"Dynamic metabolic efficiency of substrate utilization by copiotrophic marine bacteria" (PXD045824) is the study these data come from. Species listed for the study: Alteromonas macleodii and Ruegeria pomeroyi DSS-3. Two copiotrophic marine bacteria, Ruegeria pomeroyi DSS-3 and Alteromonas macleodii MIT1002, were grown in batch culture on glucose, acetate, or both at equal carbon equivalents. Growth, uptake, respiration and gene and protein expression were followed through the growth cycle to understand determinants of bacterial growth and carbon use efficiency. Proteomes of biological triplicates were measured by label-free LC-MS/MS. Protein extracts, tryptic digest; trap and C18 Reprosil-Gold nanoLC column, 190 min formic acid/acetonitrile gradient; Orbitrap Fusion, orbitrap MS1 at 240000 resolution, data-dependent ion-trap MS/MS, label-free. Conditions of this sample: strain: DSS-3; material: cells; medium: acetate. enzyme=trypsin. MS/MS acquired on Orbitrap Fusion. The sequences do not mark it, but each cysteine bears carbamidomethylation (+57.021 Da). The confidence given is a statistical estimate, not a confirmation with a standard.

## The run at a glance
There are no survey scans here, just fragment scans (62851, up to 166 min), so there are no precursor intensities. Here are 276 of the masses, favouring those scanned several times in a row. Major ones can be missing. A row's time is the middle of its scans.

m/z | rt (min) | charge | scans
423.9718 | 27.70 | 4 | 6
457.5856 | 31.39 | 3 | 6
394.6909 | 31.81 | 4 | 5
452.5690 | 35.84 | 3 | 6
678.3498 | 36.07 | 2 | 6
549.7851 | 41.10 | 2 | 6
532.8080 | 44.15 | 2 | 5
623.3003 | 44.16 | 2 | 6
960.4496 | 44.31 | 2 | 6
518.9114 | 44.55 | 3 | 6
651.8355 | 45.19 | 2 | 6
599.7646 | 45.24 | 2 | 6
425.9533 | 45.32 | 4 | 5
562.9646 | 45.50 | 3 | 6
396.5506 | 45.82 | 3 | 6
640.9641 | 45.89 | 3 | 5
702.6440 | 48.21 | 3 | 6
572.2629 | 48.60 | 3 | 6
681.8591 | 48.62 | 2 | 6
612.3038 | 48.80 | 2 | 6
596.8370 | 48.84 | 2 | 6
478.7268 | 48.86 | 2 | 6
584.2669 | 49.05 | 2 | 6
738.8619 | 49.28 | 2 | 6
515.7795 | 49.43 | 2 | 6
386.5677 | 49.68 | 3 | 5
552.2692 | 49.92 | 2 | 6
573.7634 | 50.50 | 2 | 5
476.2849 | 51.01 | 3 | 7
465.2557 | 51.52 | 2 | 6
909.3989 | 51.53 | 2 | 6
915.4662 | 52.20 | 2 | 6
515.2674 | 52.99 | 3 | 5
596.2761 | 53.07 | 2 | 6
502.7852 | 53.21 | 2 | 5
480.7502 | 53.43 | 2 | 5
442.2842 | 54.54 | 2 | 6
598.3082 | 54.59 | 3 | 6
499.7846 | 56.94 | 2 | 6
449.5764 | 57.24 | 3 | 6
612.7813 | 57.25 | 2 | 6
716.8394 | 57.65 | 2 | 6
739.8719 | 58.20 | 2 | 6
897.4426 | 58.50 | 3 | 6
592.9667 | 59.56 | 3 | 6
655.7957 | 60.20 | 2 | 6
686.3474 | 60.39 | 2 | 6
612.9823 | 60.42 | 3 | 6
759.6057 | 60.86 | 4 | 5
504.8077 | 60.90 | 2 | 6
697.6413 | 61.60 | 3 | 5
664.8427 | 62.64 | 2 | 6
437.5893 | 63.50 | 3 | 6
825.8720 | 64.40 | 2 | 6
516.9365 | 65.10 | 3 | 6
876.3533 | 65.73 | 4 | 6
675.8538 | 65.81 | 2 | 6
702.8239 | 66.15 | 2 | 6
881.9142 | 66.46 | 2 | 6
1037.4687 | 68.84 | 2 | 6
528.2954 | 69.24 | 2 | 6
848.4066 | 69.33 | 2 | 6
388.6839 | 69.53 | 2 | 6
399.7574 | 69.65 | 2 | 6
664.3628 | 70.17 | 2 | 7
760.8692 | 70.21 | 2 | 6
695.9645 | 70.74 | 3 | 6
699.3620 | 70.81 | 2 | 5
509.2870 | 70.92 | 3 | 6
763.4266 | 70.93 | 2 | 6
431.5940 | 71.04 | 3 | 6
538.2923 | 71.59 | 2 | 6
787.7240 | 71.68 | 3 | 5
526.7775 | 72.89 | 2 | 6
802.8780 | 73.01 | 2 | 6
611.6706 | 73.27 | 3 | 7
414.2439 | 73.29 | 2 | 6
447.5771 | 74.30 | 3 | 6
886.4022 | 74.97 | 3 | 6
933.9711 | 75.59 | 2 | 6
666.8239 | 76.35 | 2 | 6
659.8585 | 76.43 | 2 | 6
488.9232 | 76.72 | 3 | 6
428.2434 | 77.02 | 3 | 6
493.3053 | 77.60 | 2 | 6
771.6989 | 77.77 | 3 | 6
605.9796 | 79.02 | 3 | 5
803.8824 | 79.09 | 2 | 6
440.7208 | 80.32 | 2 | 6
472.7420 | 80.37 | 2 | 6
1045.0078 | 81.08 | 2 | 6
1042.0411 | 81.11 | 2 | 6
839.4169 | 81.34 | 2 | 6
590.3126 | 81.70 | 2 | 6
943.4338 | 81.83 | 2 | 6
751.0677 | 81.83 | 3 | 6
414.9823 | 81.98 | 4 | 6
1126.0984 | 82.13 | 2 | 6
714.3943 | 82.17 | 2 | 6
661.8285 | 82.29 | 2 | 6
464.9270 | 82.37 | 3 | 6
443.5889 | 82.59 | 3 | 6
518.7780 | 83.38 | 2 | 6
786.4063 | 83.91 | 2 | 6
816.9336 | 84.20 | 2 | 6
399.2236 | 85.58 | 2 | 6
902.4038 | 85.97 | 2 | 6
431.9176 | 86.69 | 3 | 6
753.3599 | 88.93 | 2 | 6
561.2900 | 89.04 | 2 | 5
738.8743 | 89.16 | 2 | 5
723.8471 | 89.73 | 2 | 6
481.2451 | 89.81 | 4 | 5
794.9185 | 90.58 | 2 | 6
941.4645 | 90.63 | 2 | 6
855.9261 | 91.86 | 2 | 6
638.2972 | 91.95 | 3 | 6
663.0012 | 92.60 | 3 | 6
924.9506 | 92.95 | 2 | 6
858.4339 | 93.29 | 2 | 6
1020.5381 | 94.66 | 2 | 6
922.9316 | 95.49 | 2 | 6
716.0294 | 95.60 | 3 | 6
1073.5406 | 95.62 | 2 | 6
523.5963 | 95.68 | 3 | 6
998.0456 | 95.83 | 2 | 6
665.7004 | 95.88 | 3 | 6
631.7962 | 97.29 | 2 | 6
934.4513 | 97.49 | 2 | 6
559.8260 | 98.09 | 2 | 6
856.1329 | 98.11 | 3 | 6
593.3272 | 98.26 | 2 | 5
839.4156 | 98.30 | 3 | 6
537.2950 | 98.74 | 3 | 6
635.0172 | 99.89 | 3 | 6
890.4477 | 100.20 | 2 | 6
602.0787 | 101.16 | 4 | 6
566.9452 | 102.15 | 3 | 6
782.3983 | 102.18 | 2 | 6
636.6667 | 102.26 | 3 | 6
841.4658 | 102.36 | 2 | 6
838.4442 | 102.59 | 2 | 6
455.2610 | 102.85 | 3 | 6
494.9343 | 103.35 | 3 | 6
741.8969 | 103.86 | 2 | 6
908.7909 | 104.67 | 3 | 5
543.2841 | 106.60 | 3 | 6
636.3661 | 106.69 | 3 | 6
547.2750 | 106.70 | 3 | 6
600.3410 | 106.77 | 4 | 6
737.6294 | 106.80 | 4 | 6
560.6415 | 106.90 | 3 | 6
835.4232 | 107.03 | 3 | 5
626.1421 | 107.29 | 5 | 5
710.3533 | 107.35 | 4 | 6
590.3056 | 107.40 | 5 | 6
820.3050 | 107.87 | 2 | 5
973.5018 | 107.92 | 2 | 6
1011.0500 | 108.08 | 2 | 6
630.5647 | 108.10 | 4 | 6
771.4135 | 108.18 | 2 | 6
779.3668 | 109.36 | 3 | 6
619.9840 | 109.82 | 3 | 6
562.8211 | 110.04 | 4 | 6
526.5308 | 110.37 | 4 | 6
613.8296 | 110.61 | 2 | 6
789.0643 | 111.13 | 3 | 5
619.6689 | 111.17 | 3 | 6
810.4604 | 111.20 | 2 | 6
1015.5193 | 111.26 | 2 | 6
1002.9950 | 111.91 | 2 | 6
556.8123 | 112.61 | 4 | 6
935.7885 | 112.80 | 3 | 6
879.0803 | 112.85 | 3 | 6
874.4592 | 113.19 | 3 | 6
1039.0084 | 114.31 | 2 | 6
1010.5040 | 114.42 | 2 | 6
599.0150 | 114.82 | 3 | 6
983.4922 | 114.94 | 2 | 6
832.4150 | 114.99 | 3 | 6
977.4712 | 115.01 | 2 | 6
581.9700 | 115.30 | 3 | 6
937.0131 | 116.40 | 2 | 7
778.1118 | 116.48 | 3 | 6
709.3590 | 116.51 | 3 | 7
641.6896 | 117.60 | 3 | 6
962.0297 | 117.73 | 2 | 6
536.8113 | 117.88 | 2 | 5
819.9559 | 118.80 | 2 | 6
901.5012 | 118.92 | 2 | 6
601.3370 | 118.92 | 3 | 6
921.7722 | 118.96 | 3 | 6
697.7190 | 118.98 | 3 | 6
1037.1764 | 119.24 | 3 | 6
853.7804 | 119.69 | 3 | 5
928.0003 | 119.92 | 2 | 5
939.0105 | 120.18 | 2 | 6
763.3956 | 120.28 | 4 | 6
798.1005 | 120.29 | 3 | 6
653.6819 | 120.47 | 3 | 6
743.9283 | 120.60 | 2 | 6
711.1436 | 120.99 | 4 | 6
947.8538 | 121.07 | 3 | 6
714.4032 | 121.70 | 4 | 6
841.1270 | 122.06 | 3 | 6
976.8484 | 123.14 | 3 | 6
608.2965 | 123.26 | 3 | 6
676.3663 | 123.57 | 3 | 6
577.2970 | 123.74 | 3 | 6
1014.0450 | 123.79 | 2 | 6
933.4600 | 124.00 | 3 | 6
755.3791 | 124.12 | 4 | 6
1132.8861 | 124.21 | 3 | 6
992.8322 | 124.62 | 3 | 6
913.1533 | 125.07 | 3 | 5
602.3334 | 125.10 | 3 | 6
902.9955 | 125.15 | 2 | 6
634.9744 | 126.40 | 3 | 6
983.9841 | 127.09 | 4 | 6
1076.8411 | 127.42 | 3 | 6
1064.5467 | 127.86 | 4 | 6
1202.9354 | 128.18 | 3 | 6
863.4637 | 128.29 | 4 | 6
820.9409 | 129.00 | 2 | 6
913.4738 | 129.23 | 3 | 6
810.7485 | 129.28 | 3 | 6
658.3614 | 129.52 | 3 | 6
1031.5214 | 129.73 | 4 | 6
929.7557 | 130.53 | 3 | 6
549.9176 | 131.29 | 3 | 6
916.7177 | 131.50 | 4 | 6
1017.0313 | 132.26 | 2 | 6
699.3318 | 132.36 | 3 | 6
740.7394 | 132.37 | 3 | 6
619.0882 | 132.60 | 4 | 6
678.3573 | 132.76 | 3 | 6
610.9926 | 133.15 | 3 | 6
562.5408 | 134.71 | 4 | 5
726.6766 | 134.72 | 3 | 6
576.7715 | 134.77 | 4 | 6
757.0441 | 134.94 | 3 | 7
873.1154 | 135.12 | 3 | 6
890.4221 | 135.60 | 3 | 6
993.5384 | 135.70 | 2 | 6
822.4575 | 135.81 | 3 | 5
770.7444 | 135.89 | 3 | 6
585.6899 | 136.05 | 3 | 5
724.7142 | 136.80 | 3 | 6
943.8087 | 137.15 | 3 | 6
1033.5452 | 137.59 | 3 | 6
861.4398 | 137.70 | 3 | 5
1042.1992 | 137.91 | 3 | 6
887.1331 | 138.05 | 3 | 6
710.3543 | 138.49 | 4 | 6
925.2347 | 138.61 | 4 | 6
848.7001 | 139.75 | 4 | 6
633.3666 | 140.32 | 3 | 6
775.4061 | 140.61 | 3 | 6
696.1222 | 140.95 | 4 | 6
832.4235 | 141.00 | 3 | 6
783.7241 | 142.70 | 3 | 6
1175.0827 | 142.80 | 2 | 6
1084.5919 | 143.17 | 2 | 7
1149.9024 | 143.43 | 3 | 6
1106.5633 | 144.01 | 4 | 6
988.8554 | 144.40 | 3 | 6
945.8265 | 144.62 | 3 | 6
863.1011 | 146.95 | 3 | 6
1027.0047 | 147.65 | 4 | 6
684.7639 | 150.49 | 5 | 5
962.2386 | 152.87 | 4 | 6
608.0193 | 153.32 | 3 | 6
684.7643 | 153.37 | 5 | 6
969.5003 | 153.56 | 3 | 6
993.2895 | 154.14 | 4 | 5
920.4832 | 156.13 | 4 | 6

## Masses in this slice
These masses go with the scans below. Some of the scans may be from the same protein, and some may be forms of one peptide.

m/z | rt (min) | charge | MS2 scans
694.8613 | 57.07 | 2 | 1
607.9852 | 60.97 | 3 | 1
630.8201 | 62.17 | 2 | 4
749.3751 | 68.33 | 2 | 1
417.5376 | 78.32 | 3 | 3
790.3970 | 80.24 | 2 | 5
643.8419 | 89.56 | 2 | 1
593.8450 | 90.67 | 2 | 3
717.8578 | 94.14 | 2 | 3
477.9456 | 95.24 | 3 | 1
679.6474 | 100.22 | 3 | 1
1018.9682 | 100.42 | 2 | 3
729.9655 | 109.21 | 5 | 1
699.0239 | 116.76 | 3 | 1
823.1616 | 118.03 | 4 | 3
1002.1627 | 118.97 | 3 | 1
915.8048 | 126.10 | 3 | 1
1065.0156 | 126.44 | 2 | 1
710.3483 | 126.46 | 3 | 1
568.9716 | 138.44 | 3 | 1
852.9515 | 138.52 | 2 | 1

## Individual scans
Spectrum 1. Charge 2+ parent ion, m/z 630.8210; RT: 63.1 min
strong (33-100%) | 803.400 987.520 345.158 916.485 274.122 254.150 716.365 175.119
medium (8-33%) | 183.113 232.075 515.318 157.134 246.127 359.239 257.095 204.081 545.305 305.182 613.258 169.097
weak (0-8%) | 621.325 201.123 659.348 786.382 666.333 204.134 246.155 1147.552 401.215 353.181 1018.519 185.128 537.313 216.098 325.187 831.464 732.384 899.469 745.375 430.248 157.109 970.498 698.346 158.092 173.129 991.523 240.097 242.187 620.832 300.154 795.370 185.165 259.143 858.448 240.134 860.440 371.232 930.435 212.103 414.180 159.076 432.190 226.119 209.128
Best candidate: LCALSGNGELAR [very strong]
Assigned peaks:
803.400	y8
987.520	y10
345.158	b3
916.485	y9
274.122	b2
716.365	y7
175.119	y1
183.113	LS-H2O internal
232.075	CA internal
157.134	AL-CO internal
246.127	a2
359.239	y3
204.081	CA-CO internal
545.305	y5
201.123	LS internal
659.348	y6
246.155	y2
1147.552	y11
185.128	AL internal
157.109	y1-H2O
970.498	y10-NH3
158.092	y1-NH3
173.129	LS-CO internal
300.154	GEL internal
432.190	CALS internal

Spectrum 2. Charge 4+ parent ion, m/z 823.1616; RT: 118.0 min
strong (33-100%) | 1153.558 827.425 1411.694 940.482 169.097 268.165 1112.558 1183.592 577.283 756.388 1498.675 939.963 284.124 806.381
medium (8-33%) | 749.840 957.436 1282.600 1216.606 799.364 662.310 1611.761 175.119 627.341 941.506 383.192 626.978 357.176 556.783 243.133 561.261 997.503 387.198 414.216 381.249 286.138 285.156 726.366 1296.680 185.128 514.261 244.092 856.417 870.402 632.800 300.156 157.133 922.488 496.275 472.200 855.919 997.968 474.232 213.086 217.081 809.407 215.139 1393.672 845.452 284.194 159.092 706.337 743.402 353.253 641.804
Best candidate: EREVLEALGDALDPAVLSEEPVSAHTSSPDR [very strong]
Assigned peaks:
1153.558	y11
827.425	b7
1411.694	b13
169.097	PA internal
268.165	PAV internal
1112.558	b10
1183.592	b11
577.283	y11++
756.388	b6
1498.675	y14
939.963	y18++
284.124	DPA internal
806.381	y15++
749.840	y14++
957.436	y9
1282.600	y12
799.364	y7
662.310	y6
1611.761	y15
175.119	y1
627.341	b5
383.192	DPAV internal
626.978	y18+++
357.176	ALGD internal
556.783	b10++
243.133	LE internal
561.261	y5
387.198	y3
414.216	b7++
381.249	PAVL internal
286.138	LGD internal
1296.680	b12
185.128	AL internal
514.261	b4
244.092	GDA internal
856.417	y16++ 13C
870.402	y8
632.800	y12-H2O++
300.156	DAL internal
157.133	AL-CO internal
855.919	y16++
474.232	y4
213.086	DP internal
217.081	SE internal
809.407	b7-H2O
215.139	LE-CO internal
284.194	AVL internal
641.804	y12++

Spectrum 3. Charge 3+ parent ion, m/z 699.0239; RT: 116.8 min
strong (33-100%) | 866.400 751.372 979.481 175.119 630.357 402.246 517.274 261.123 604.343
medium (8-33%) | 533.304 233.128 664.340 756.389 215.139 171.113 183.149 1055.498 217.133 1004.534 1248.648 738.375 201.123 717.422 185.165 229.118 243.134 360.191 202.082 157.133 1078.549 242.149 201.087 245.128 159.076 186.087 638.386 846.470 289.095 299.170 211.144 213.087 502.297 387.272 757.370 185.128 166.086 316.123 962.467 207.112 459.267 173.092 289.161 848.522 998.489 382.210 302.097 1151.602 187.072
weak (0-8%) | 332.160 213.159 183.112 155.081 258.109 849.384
Best candidate: LEQGIGSAPYVLDSFDINR selected as M+1 [very strong]
Assigned peaks:
866.400	y7
751.372	y6
979.481	y8
175.119	y1
402.246	y3
517.274	y4
261.123	PY internal
233.128	PY-CO internal
664.340	y5
756.389	b8
215.139	a2
171.113	GI internal
738.375	b8-H2O
201.123	LD-CO internal
185.165	VL-CO internal
229.118	LD internal
243.134	b2
360.191	PYV internal
1078.549	y9
159.076	SA internal
186.087	QG internal
299.170	QGI internal
289.161	y2
998.489	b10-H2O
332.160	APY internal
213.159	VL internal
258.109	EQ internal

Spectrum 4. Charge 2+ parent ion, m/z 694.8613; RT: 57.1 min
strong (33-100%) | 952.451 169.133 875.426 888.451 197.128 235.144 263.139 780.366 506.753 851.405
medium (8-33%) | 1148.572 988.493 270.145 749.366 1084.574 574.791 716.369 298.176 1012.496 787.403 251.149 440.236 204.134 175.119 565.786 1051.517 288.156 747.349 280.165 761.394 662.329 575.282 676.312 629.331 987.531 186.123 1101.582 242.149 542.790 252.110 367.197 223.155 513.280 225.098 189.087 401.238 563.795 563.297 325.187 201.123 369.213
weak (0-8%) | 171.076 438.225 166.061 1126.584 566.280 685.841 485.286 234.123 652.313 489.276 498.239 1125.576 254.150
Best candidate: STVLLQASHNYR [strong]
Assigned peaks:
875.426	y7
988.493	y8
270.145	b3-H2O
1084.574	y9-NH3
175.119	y1
288.156	b3
747.349	y6
676.312	y5
1101.582	y9
542.790	y9-NH3++
189.087	b2
401.238	b4
171.076	b2-H2O

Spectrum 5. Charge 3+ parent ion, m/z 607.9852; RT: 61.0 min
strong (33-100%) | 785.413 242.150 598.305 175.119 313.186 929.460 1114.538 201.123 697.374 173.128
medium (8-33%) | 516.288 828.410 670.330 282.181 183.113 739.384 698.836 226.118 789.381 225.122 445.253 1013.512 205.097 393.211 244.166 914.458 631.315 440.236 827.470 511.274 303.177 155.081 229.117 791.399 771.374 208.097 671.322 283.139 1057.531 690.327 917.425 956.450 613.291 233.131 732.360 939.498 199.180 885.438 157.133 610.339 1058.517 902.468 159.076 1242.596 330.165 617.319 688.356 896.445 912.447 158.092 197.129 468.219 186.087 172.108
Best candidate: LQALGPQGQTMVSAHQR [very strong]
Assigned peaks:
242.150	b2
598.305	y5
175.119	y1
313.186	b3
929.460	y8
1114.538	y10
697.374	y6
828.410	y7
670.330	y12++
698.836	y13++
226.118	PQ internal
225.122	b2-NH3
440.236	y3
511.274	y4
303.177	y2
155.081	GP internal
283.139	GPQ internal
690.327	y13-NH3++
613.291	y11-NH3++
159.076	SA internal
1242.596	y11
158.092	y1-NH3
186.087	QG internal
Probable co-eluting peptide: DKTGADTVEIGTDAGGVGR, charge 3, m/z 606.96; its peaks: y5 445.253, y6 516.288, y7 631.315, y8 732.360, y9 789.381, y10 902.468, b9 917.425

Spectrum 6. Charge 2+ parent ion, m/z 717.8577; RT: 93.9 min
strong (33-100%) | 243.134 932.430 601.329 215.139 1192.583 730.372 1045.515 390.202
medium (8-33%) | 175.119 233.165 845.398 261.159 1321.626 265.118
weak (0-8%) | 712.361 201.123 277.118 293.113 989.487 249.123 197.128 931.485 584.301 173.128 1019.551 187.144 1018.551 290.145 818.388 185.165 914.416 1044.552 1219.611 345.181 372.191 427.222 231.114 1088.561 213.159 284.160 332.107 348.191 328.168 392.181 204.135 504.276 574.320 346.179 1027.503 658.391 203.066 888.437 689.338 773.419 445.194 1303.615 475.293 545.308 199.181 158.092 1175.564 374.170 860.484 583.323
Best candidate: IEFLSDEPTLDR [very strong]
Assigned peaks:
243.134	b2
932.430	y8
601.329	y5
215.139	a2
1192.583	y10
730.372	y6
1045.515	y9
390.202	b3
175.119	y1
233.165	FL-CO internal
845.398	y7
261.159	FL internal
1321.626	y11
712.361	y6-H2O
201.123	LS internal
277.118	EF internal
249.123	EF-CO internal
584.301	y5-NH3
173.128	LS-CO internal
290.145	y2
914.416	y8-H2O
372.191	b3-H2O
332.107	SDE internal
348.191	FLS internal
504.276	y4
1027.503	y9-H2O
203.066	SD internal
445.194	LSDE internal
1303.615	y11-H2O
158.092	y1-NH3
1175.564	y10-NH3
583.323	y5-H2O

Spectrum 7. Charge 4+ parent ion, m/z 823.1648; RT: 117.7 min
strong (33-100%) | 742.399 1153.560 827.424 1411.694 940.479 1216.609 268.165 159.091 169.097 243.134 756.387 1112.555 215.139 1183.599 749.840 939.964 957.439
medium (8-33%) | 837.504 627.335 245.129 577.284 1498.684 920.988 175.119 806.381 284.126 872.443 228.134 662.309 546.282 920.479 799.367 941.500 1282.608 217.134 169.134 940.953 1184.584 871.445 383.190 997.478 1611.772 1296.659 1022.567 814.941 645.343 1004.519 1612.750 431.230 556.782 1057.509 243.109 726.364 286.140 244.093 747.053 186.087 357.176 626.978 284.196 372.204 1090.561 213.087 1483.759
Same precursor as scan 2 and at about the same time. Recurring here: that scan's y11++, y12, y14, y14++, y15, y15++, y18++ and y18+++.
Best candidate: EREVLEALGDALDPAVLSEEPVSAHTSSPDR [strong]
Assigned peaks:
1153.560	y11
827.424	b7
1411.694	b13
268.165	PAV internal
169.097	PA internal
243.134	LE internal
756.387	b6
1112.555	b10
215.139	LE-CO internal
1183.599	b11
749.840	y14++
939.964	y18++
957.439	y9
577.284	y11++
1498.684	y14
175.119	y1
806.381	y15++
284.126	DPA internal
662.309	y6
799.367	y7
1282.608	y12
383.190	DPAV internal
997.478	y19++
1611.772	y15
1004.519	b19++
556.782	b10++
286.140	LGD internal
244.093	GDA internal
357.176	ALGD internal
626.978	y18+++
284.196	AVL internal
213.087	DP internal

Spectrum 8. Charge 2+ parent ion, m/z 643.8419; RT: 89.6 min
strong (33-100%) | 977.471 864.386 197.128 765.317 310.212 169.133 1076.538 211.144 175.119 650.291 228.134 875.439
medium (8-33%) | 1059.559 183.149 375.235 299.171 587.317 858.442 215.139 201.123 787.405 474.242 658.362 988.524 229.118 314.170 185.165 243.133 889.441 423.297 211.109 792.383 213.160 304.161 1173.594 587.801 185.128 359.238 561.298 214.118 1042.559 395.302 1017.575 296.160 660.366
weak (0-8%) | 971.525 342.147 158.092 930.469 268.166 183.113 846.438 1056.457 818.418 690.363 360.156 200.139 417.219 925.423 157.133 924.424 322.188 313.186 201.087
Best candidate: LPVLVDCDSLR [very strong]
Assigned peaks:
977.471	y8
864.386	y7
197.128	PV internal
765.317	y6
310.212	b3
169.133	PV-CO internal
1076.538	y9
211.144	b2
175.119	y1
650.291	y5
183.149	a2
375.235	y3
201.123	SL internal
185.165	VL-CO internal
423.297	b4
213.160	VL internal
1173.594	y10
395.302	a4
158.092	y1-NH3
183.113	SL-H2O internal
Probable co-eluting peptide: VQALGGAMEAALR, charge 2, m/z 643.85; its peaks: b2 228.134, b3 299.171, y3 359.238, y6 690.363, y8 818.418, y9 875.439, y10 988.524, y11 1059.559

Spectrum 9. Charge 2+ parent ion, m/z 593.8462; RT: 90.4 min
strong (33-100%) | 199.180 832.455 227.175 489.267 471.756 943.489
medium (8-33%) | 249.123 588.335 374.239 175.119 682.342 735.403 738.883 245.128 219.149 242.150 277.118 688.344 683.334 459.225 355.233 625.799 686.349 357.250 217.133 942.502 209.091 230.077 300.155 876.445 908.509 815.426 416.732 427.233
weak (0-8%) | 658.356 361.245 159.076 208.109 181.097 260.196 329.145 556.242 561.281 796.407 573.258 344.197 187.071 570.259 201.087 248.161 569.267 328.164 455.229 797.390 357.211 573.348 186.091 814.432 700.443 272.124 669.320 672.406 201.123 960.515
Best candidate: IIQPFVDNLK [very strong]
Assigned peaks:
199.180	a2
832.455	y7
227.175	b2
489.267	y4
471.756	y8-H2O++
943.489	y8-NH3
588.335	y5
374.239	y3
735.403	y6
245.128	PF internal
242.150	IQ internal
459.225	PFVD internal
355.233	b3
686.349	PFVDNL internal
217.133	PF-CO internal
942.502	y8-H2O
230.077	DN internal
815.426	y7-NH3
416.732	y7++
260.196	y2
329.145	VDN internal
344.197	PFV internal
357.211	y3-NH3
960.515	y8

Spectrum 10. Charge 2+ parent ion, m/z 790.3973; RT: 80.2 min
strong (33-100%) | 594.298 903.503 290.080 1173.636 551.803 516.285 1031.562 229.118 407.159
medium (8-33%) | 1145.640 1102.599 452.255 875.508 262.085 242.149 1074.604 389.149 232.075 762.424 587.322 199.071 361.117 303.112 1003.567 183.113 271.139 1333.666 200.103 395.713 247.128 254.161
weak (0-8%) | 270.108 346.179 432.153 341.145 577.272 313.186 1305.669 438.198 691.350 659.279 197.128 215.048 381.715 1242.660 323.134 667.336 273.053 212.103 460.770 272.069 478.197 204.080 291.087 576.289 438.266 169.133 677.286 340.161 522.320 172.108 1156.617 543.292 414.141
Best candidate: RPPAGDPVIQAACEV [very strong]
Assigned peaks:
594.298	b6
903.503	b9
290.080	CE internal
1173.636	b12
551.803	b11++
516.285	b10++
1031.562	b10
229.118	y2-H2O
407.159	y3
1145.640	a12
1102.599	b11
452.255	b9++
875.508	a9
262.085	CE-CO internal
242.149	IQ internal
1074.604	a11
389.149	y3-H2O
232.075	AC internal
587.322	b12++
361.117	ACE internal
303.112	AAC internal
1003.567	a10
271.139	QAA internal
1333.666	b13
200.103	QA internal
395.713	b8++
247.128	y2
254.161	b2
270.108	GDP internal
346.179	b7++
432.153	AACE internal
341.145	PAGD internal
577.272	b6-NH3
313.186	IQA internal
1305.669	a13
438.198	PPAGD internal
691.350	b7
659.279	y6-H2O
197.128	PV internal
667.336	b13++
272.069	CE-H2O internal
478.197	y4
204.080	AC-CO internal
576.289	b6-H2O
169.133	PV-CO internal
677.286	y6
172.108	QA-CO internal
1156.617	b12-NH3
543.292	b11-NH3++

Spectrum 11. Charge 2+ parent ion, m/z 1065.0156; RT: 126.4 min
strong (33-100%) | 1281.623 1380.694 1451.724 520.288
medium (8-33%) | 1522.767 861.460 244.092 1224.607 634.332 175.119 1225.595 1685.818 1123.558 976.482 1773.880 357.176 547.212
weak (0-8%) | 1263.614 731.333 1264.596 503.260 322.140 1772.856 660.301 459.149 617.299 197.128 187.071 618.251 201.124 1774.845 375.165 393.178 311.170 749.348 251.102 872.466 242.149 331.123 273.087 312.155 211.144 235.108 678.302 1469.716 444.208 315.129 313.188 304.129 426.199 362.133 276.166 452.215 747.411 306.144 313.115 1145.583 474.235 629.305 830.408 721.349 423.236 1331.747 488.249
Best candidate: GGELSYAAVGTFDNLNPFTR [very strong]
Assigned peaks:
1281.623	y11
1380.694	y12
1451.724	y13
520.288	y4
1522.767	y14
861.460	y7
244.092	b3
1224.607	y10
634.332	y5
175.119	y1
1685.818	y15
1123.558	y9
976.482	y8
357.176	b4
1263.614	y11-H2O
731.333	b8-H2O
1264.596	y11-NH3
503.260	y4-NH3
322.140	SYA internal
1772.856	y16
660.301	b7-H2O
617.299	y5-NH3
187.071	GE internal
201.124	LS internal
393.178	SYAA internal
749.348	b8
251.102	SY internal
242.149	AAV internal
235.108	YA internal
678.302	b7
444.208	b5
304.129	SYA-H2O internal
426.199	b5-H2O
276.166	y2
747.411	y6
306.144	YAA internal
830.408	b9-H2O
721.349	a8
423.236	y3

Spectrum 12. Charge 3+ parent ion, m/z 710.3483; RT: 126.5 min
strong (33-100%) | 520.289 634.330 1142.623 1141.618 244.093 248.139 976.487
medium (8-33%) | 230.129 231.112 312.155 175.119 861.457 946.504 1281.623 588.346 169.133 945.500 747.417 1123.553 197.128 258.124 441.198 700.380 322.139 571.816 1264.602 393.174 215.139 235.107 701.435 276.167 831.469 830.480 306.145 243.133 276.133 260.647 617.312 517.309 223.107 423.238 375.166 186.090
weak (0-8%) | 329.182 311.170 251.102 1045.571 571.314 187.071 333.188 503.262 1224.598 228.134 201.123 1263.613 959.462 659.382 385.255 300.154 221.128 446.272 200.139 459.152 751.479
Same neutral mass as scan 11, at another charge and at about the same time. The peaks in common include that scan's y4, y5, y6, y7, y8, y9, y10 and y11.
Best candidate: GGELSYAAVGTFDNLNPFTR [very strong]
Assigned peaks:
520.289	y4
634.330	y5
244.093	b3
976.487	y8
175.119	y1
861.457	y7
1281.623	y11
747.417	y6
1123.553	y9
322.139	SYA internal
1264.602	y11-NH3
393.174	SYAA internal
276.167	y2
306.145	YAA internal
260.647	y4++
423.238	y3
329.182	AVGT internal
503.262	y4-NH3
1224.598	y10
228.134	AVG internal
1263.613	y11-H2O
959.462	y8-NH3
300.154	GEL internal
Probable co-eluting peptide: QFPVDEIAALASR, charge 2, m/z 708.88; its peaks: b2 276.133, y3 333.188, y4 446.272, y5 517.309, y6 588.346, y7 701.435, y9 945.500, y11 1141.618

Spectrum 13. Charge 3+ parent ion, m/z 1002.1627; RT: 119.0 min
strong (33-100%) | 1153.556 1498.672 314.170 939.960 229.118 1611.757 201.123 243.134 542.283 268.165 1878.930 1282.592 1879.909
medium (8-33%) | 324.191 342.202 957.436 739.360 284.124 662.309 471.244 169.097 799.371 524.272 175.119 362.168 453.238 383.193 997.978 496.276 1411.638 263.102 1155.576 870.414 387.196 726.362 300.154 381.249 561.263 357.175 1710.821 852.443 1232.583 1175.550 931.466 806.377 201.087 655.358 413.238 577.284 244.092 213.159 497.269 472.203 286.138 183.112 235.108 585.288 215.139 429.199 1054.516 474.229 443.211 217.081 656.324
Against scan 2, this peptide measures about 285.15 Da lighter. Shared peaks include scan 2's y9, y11, y11++, y12, y14, y15, y15++ and y18++. Moved by the same mass: scan 2's b6 to 471.244 (b4 here), b7 to 542.283 (b5 here).
Best candidate: EVLEALGDALDPAVLSEEPVSAHTSSPDR [very strong]
Assigned peaks:
1153.556	y11
1498.672	y14
314.170	LEA internal
939.960	y18++
229.118	b2
1611.757	y15
201.123	a2
243.134	LE internal
542.283	b5
268.165	PAV internal
1878.930	y18
1282.592	y12
324.191	b3-H2O
342.202	b3
957.436	y9
284.124	DPA internal
662.309	y6
471.244	b4
169.097	PA internal
799.371	y7
524.272	b5-H2O
175.119	y1
453.238	b4-H2O
383.193	DPAV internal
1411.638	y13
870.414	y8
387.196	y3
300.154	DAL internal
381.249	PAVL internal
561.263	y5
357.175	ALGD internal
1710.821	y16
1175.550	y23++
806.377	y15++
201.087	EA internal
655.358	b6
413.238	VLEA internal
577.284	y11++
244.092	GDA internal
213.159	VL internal
286.138	LGD internal
215.139	LE-CO internal
474.229	y4
217.081	SE internal

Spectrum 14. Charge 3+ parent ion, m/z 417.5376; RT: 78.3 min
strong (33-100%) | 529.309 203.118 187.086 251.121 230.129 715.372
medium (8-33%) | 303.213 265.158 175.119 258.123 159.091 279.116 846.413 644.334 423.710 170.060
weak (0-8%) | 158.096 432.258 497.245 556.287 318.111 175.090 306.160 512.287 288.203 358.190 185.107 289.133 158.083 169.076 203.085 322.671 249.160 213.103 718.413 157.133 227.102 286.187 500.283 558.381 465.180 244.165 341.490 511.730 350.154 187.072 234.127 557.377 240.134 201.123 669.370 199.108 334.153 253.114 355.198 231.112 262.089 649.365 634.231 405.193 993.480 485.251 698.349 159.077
Best candidate: AWFMADPEKR [very strong]
Assigned peaks:
529.309	y4
251.121	FM-CO internal
230.129	a2
715.372	y6
303.213	y2
265.158	y4++
175.119	y1
258.123	b2
159.091	Imm-W
279.116	FM internal
846.413	y7
644.334	y5
423.710	y7++
432.258	y3
497.245	y8++
318.111	MAD internal
175.090	MA-CO internal
306.160	WF-CO internal
512.287	y4-NH3
358.190	y6++
203.085	MA internal
322.671	y5++
227.102	PE internal
286.187	y2-NH3
465.180	FMAD internal
350.154	FMA internal
187.072	AD internal
199.108	PE-CO internal
334.153	WF internal
355.198	PEK internal
405.193	b3
993.480	y8
698.349	y6-NH3
159.077	AD-CO internal

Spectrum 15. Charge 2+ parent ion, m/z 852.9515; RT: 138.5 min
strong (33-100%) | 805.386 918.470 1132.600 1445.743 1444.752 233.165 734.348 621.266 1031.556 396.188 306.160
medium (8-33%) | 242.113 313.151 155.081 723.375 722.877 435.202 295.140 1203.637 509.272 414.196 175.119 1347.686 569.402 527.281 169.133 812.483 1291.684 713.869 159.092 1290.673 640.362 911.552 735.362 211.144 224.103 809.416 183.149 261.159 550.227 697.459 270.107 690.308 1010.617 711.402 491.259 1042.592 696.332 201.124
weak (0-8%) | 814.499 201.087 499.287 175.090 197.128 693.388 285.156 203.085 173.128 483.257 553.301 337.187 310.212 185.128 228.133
Best candidate: LFPGSATLLALADEMR [very strong]
Assigned peaks:
805.386	y7
918.470	y8
1132.600	y10
1445.743	y14 13C
1444.752	y14
233.165	a2
734.348	y6
621.266	y5
1031.556	y9
306.160	y2
242.113	PGS internal
313.151	PGSA internal
155.081	PG internal
723.375	y14++ 13C
722.877	y14++
435.202	y3
1203.637	y11
414.196	PGSAT internal
175.119	y1
1347.686	y13
527.281	PGSATL internal
1291.684	y12 13C
713.869	y14-H2O++
1290.673	y12
224.103	PGS-H2O internal
261.159	b2
550.227	y4
185.128	LA internal

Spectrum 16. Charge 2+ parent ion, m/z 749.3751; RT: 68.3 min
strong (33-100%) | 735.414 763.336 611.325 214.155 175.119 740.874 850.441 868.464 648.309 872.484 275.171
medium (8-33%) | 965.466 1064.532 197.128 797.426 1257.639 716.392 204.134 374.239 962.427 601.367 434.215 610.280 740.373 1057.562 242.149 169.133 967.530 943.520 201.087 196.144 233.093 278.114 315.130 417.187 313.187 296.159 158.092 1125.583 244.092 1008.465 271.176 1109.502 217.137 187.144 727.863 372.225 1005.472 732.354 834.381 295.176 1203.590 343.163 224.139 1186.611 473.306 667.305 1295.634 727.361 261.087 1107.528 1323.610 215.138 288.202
Best candidate: YNRVDDAQFTLR [very strong]
Assigned peaks:
735.414	y6
763.336	b6
175.119	y1
850.441	y7
648.309	b5
965.466	y8
1064.532	y9
197.128	TL-H2O internal
962.427	b8
434.215	b3
740.373	parent-H2O++
278.114	b2
315.130	DAQ internal
417.187	b3-NH3
158.092	y1-NH3
271.176	y2-NH3
1109.502	b9
187.144	TL-CO internal
372.225	y3-NH3
834.381	b7
261.087	b2-NH3
215.138	TL internal
288.202	y2
Probable co-eluting peptide: QIAENAGVDGAVVAGK, charge 2, m/z 749.90; its peaks: y2 204.134, b2 242.149, y3 275.171, b3 313.187, y4 374.239, y5 473.306, y7 601.367, y8 716.392, y10 872.484, y11 943.520, y12 1057.562, y13 1186.611, y14 1257.639

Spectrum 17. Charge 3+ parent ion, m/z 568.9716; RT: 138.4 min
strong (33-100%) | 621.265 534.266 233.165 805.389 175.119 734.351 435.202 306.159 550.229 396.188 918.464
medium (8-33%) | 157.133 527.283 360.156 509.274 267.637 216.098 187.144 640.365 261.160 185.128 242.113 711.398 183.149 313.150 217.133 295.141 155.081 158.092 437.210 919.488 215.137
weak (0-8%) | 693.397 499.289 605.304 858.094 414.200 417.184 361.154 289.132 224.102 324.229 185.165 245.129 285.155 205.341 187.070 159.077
The same neutral mass as scan 15, at another charge and at about the same time. Recurring here: scan 15's y1, y2, y3, y4, y5, y6, y7 and y8.
Best candidate: LFPGSATLLALADEMR [very strong]
Assigned peaks:
621.265	y5
233.165	a2
805.389	y7
175.119	y1
734.351	y6
435.202	y3
306.159	y2
550.229	y4
918.464	y8
157.133	LA-CO internal
527.283	PGSATL internal
216.098	GSA internal
187.144	TL-CO internal
261.160	b2
185.128	LA internal
242.113	PGS internal
313.150	PGSA internal
217.133	FP-CO internal
155.081	PG internal
158.092	y1-NH3
215.137	TL internal
414.200	PGSAT internal
289.132	y2-NH3
224.102	PGS-H2O internal
245.129	FP internal
187.070	AD internal
159.077	SA internal

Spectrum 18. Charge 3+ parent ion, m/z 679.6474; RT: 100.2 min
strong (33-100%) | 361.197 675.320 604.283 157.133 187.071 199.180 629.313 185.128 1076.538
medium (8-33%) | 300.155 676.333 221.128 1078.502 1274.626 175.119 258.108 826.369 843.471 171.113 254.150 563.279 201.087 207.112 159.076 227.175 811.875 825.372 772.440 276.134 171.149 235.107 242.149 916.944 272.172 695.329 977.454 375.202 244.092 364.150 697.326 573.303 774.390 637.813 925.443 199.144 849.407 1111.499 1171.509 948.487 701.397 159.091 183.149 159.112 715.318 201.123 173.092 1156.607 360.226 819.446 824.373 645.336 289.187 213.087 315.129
Best candidate: ASLADGAEFAADGSVAGADWR [strong]
Assigned peaks:
361.197	y2
675.320	y6
604.283	y5
300.155	LAD internal
175.119	y1
258.108	GAE internal
254.150	b3-H2O
159.076	b2
244.092	ADG internal
774.390	y7
159.091	Imm-W
715.318	b8
315.129	ADGA internal
Probable co-eluting peptide: ILSFSVDPVTGYQPYHGR, charge 3, m/z 679.34; its peaks: b2 227.175, y5 629.313, y8 977.454, y9 1078.502, y11 1274.626

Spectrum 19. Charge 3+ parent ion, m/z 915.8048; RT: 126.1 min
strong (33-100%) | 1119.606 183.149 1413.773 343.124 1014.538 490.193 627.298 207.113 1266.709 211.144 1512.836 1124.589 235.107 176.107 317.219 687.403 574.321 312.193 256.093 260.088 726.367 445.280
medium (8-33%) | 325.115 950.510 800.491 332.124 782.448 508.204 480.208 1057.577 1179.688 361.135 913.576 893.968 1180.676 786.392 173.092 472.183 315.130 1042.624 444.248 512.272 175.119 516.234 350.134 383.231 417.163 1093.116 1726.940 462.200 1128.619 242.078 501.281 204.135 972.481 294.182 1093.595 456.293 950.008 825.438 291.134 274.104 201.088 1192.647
Best candidate: FSDGTPITAEDVVFSHELLLEQGLK [very strong]
Assigned peaks:
1119.606	y20++
183.149	PI-CO internal
1413.773	y12
1014.538	y18++
490.193	b5-H2O
627.298	PITAED internal
207.113	a2
1266.709	y11
211.144	PI internal
1512.836	y13
235.107	b2
317.219	y3
687.403	y6
574.321	y5
312.193	TPI internal
256.093	DGT-H2O internal
260.088	SDG internal
445.280	y4
800.491	y7
332.124	b3-H2O
508.204	b5
480.208	a5
1179.688	y10
361.135	SDGT internal
913.576	y8
173.092	TA internal
315.130	EQG internal
1042.624	y9
512.272	PITAE internal
350.134	b3
383.231	PITA internal
417.163	TAED internal
1726.940	y15
242.078	SDG-H2O internal
294.182	TPI-H2O internal
274.104	DGT internal
201.088	AE internal

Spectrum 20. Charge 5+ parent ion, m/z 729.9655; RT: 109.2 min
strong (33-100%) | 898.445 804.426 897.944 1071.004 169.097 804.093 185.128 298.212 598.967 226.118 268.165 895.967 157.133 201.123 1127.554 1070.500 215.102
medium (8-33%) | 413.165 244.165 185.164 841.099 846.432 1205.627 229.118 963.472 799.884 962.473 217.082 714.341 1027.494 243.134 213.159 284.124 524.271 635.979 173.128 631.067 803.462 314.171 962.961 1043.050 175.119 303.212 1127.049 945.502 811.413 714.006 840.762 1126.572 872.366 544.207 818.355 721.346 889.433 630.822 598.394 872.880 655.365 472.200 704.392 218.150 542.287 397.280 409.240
Against scan 13, the neutral mass is about 641.32 Da heavier. The peaks in common include that scan's b2, b5 and b6. Shifted by that mass, divided by the ion's charge: that scan's y11++ to 897.944 (y16++ here), y15++ to 1127.049 (y20++ here).
Best candidate: EVLEALGDALDPAVLSEEPVSAHTSSPDRQNDRK [strong]
Assigned peaks:
898.445	b9
897.944	y16++
1071.004	y19++ 13C
598.967	y16+++
268.165	PAV internal
201.123	a2
1127.554	y20++ 13C
1070.500	y19++
841.099	y23+++ 13C
1205.627	b12-H2O
229.118	b2
799.884	y14++
962.473	y17++
714.341	y19+++ 13C
284.124	DPA internal
524.271	b5-H2O
314.171	LEA internal
303.212	y2
1127.049	y20++
714.006	y19+++
840.762	y23+++
1126.572	b11
889.433	y16-NH3++
655.365	b6
542.287	b5

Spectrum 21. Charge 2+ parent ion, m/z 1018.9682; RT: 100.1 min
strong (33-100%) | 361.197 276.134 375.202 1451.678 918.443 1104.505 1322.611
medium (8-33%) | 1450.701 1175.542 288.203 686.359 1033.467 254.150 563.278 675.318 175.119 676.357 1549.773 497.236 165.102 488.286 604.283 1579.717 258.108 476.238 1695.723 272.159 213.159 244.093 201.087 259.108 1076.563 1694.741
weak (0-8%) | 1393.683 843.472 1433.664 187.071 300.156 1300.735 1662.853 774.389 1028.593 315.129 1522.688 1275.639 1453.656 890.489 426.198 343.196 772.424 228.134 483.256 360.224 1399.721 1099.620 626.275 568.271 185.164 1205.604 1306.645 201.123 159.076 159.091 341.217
Same neutral mass as scan 18, at another charge and at about the same time. Recurring here: that scan's b2, y1, y2, y5, y6 and y7.
Best candidate: ASLADGAEFAADGSVAGADWR [very strong]
Assigned peaks:
361.197	y2
918.443	y9
1104.505	y11
1322.611	y13
1175.542	y12
1033.467	y10
254.150	b3-H2O
675.318	y6
175.119	y1
497.236	b6-H2O
604.283	y5
1579.717	y16
258.108	GAE internal
272.159	b3
244.093	ADG internal
201.087	AE internal
1694.741	y17
1433.664	b16
187.071	AD internal
300.156	LAD internal
774.389	y7
315.129	ADGA internal
1522.688	y15
343.196	b4
228.134	VAG internal
568.271	b7-H2O
201.123	SL internal
159.076	b2
159.091	Imm-W

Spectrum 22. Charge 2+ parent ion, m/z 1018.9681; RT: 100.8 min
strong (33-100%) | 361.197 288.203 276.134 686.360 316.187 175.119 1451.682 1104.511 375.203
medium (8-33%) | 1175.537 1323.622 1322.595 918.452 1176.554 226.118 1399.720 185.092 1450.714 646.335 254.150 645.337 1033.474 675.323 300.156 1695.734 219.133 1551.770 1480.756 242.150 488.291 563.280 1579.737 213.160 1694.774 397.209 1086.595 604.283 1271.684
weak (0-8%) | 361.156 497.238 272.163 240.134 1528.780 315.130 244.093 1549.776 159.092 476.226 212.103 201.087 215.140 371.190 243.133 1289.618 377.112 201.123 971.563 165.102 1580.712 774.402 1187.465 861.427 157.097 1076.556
The same precursor as scan 21. Recurring here: scan 21's y6, y7, y9, y10, y11, y12, y13 and y16.
Best candidate: ASLADGAEFAADGSVAGADWR [very strong]
Assigned peaks:
361.197	y2
175.119	y1
1451.682	y14
1104.511	y11
1175.537	y12
1322.595	y13
918.452	y9
254.150	b3-H2O
1033.474	y10
675.323	y6
300.156	LAD internal
1579.737	y16
604.283	y5
497.238	b6-H2O
272.163	b3
315.130	ADGA internal
244.093	ADG internal
159.092	Imm-W
476.226	y3
774.402	y7
861.427	y8

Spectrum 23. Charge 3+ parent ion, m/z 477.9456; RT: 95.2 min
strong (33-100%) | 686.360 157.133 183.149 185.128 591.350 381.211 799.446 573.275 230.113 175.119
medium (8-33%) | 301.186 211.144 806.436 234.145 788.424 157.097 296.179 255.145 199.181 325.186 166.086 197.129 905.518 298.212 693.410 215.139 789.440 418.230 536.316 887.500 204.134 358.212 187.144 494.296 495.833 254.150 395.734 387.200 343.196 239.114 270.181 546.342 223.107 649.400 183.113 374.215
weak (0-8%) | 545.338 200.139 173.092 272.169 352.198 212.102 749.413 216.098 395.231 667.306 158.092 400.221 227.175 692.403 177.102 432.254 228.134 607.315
Best candidate: ALITQVGGTPIFSK [very strong]
Assigned peaks:
157.133	a2
185.128	b2
591.350	y5
381.211	y3
806.436	y8
234.145	y2
788.424	y8-H2O
296.179	y5++
325.186	ITQ-H2O internal
905.518	y9
298.212	b3
887.500	y9-H2O
358.212	PIF internal
494.296	y4
343.196	ITQ internal
749.413	y7
216.098	GGT internal
692.403	y6

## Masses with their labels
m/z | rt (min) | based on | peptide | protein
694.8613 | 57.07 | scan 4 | STVLLQASHNYR | tdk
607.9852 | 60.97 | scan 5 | LQALGPQGQTMVSAHQR | Transcriptional regulator, GntR family (Q5LKG4)
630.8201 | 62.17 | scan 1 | LCALSGNGELAR | Transcriptional regulator, GntR family (Q5LKG4)
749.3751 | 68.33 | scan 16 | YNRVDDAQFTLR | yejA
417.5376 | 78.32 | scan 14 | AWFMADPEKR | yejA
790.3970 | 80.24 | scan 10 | RPPAGDPVIQAACEV | Uncharacterized protein (Q5LSG0)
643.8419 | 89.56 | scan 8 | LPVLVDCDSLR | Uncharacterized protein (Q5LSG0)
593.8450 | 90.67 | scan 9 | IIQPFVDNLK | yejA
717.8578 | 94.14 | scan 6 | IEFLSDEPTLDR | yejA
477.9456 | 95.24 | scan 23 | ALITQVGGTPIFSK | yejA
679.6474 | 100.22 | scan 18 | ASLADGAEFAADGSVAGADWR | Uncharacterized protein (Q5LSG0)
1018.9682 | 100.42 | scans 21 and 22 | ASLADGAEFAADGSVAGADWR | Uncharacterized protein (Q5LSG0)
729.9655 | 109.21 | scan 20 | EVLEALGDALDPAVLSEEPVSAHTSSPDRQNDRK | yejA
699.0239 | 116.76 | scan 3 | LEQGIGSAPYVLDSFDINR selected as M+1 | yejA
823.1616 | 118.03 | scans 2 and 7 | EREVLEALGDALDPAVLSEEPVSAHTSSPDR | yejA
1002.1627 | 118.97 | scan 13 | EVLEALGDALDPAVLSEEPVSAHTSSPDR | yejA
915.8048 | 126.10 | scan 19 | FSDGTPITAEDVVFSHELLLEQGLK | yejA
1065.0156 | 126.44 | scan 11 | GGELSYAAVGTFDNLNPFTR | yejA
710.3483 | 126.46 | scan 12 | GGELSYAAVGTFDNLNPFTR | yejA
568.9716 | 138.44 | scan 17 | LFPGSATLLALADEMR | tdk
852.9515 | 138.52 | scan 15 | LFPGSATLLALADEMR | tdk

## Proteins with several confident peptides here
- Scans 1 and 5: 2 peptides of Transcriptional regulator, GntR family (SPOA0417, Q5LKG4). These scans cover residues 138-149 and 169-185 of its 229 residues.
- Scans 2, 3, 6, 7, 9, 11, 12, 13, 14, 16, 19, 20 and 23: 11 peptides of Oligopeptide/dipeptide uptake family ABC transporter, periplasmic substrate-binding protein (yejA, Q5LMM6). These scans cover residues 85-104, 157-181, 214-237, 244-262, 408-443, 475-496 and 504-515 of its 646 residues.
- Scans 4, 15 and 17: 2 peptides of Thymidine kinase (tdk, Q5LUY8). These scans cover residues 16-27 and 124-139 of its 198 residues.
- Scans 8, 10, 18, 21 and 22: 3 peptides of Uncharacterized protein (SPO1808, Q5LSG0). These scans cover residues 136-146 and 148-183 of its 183 residues.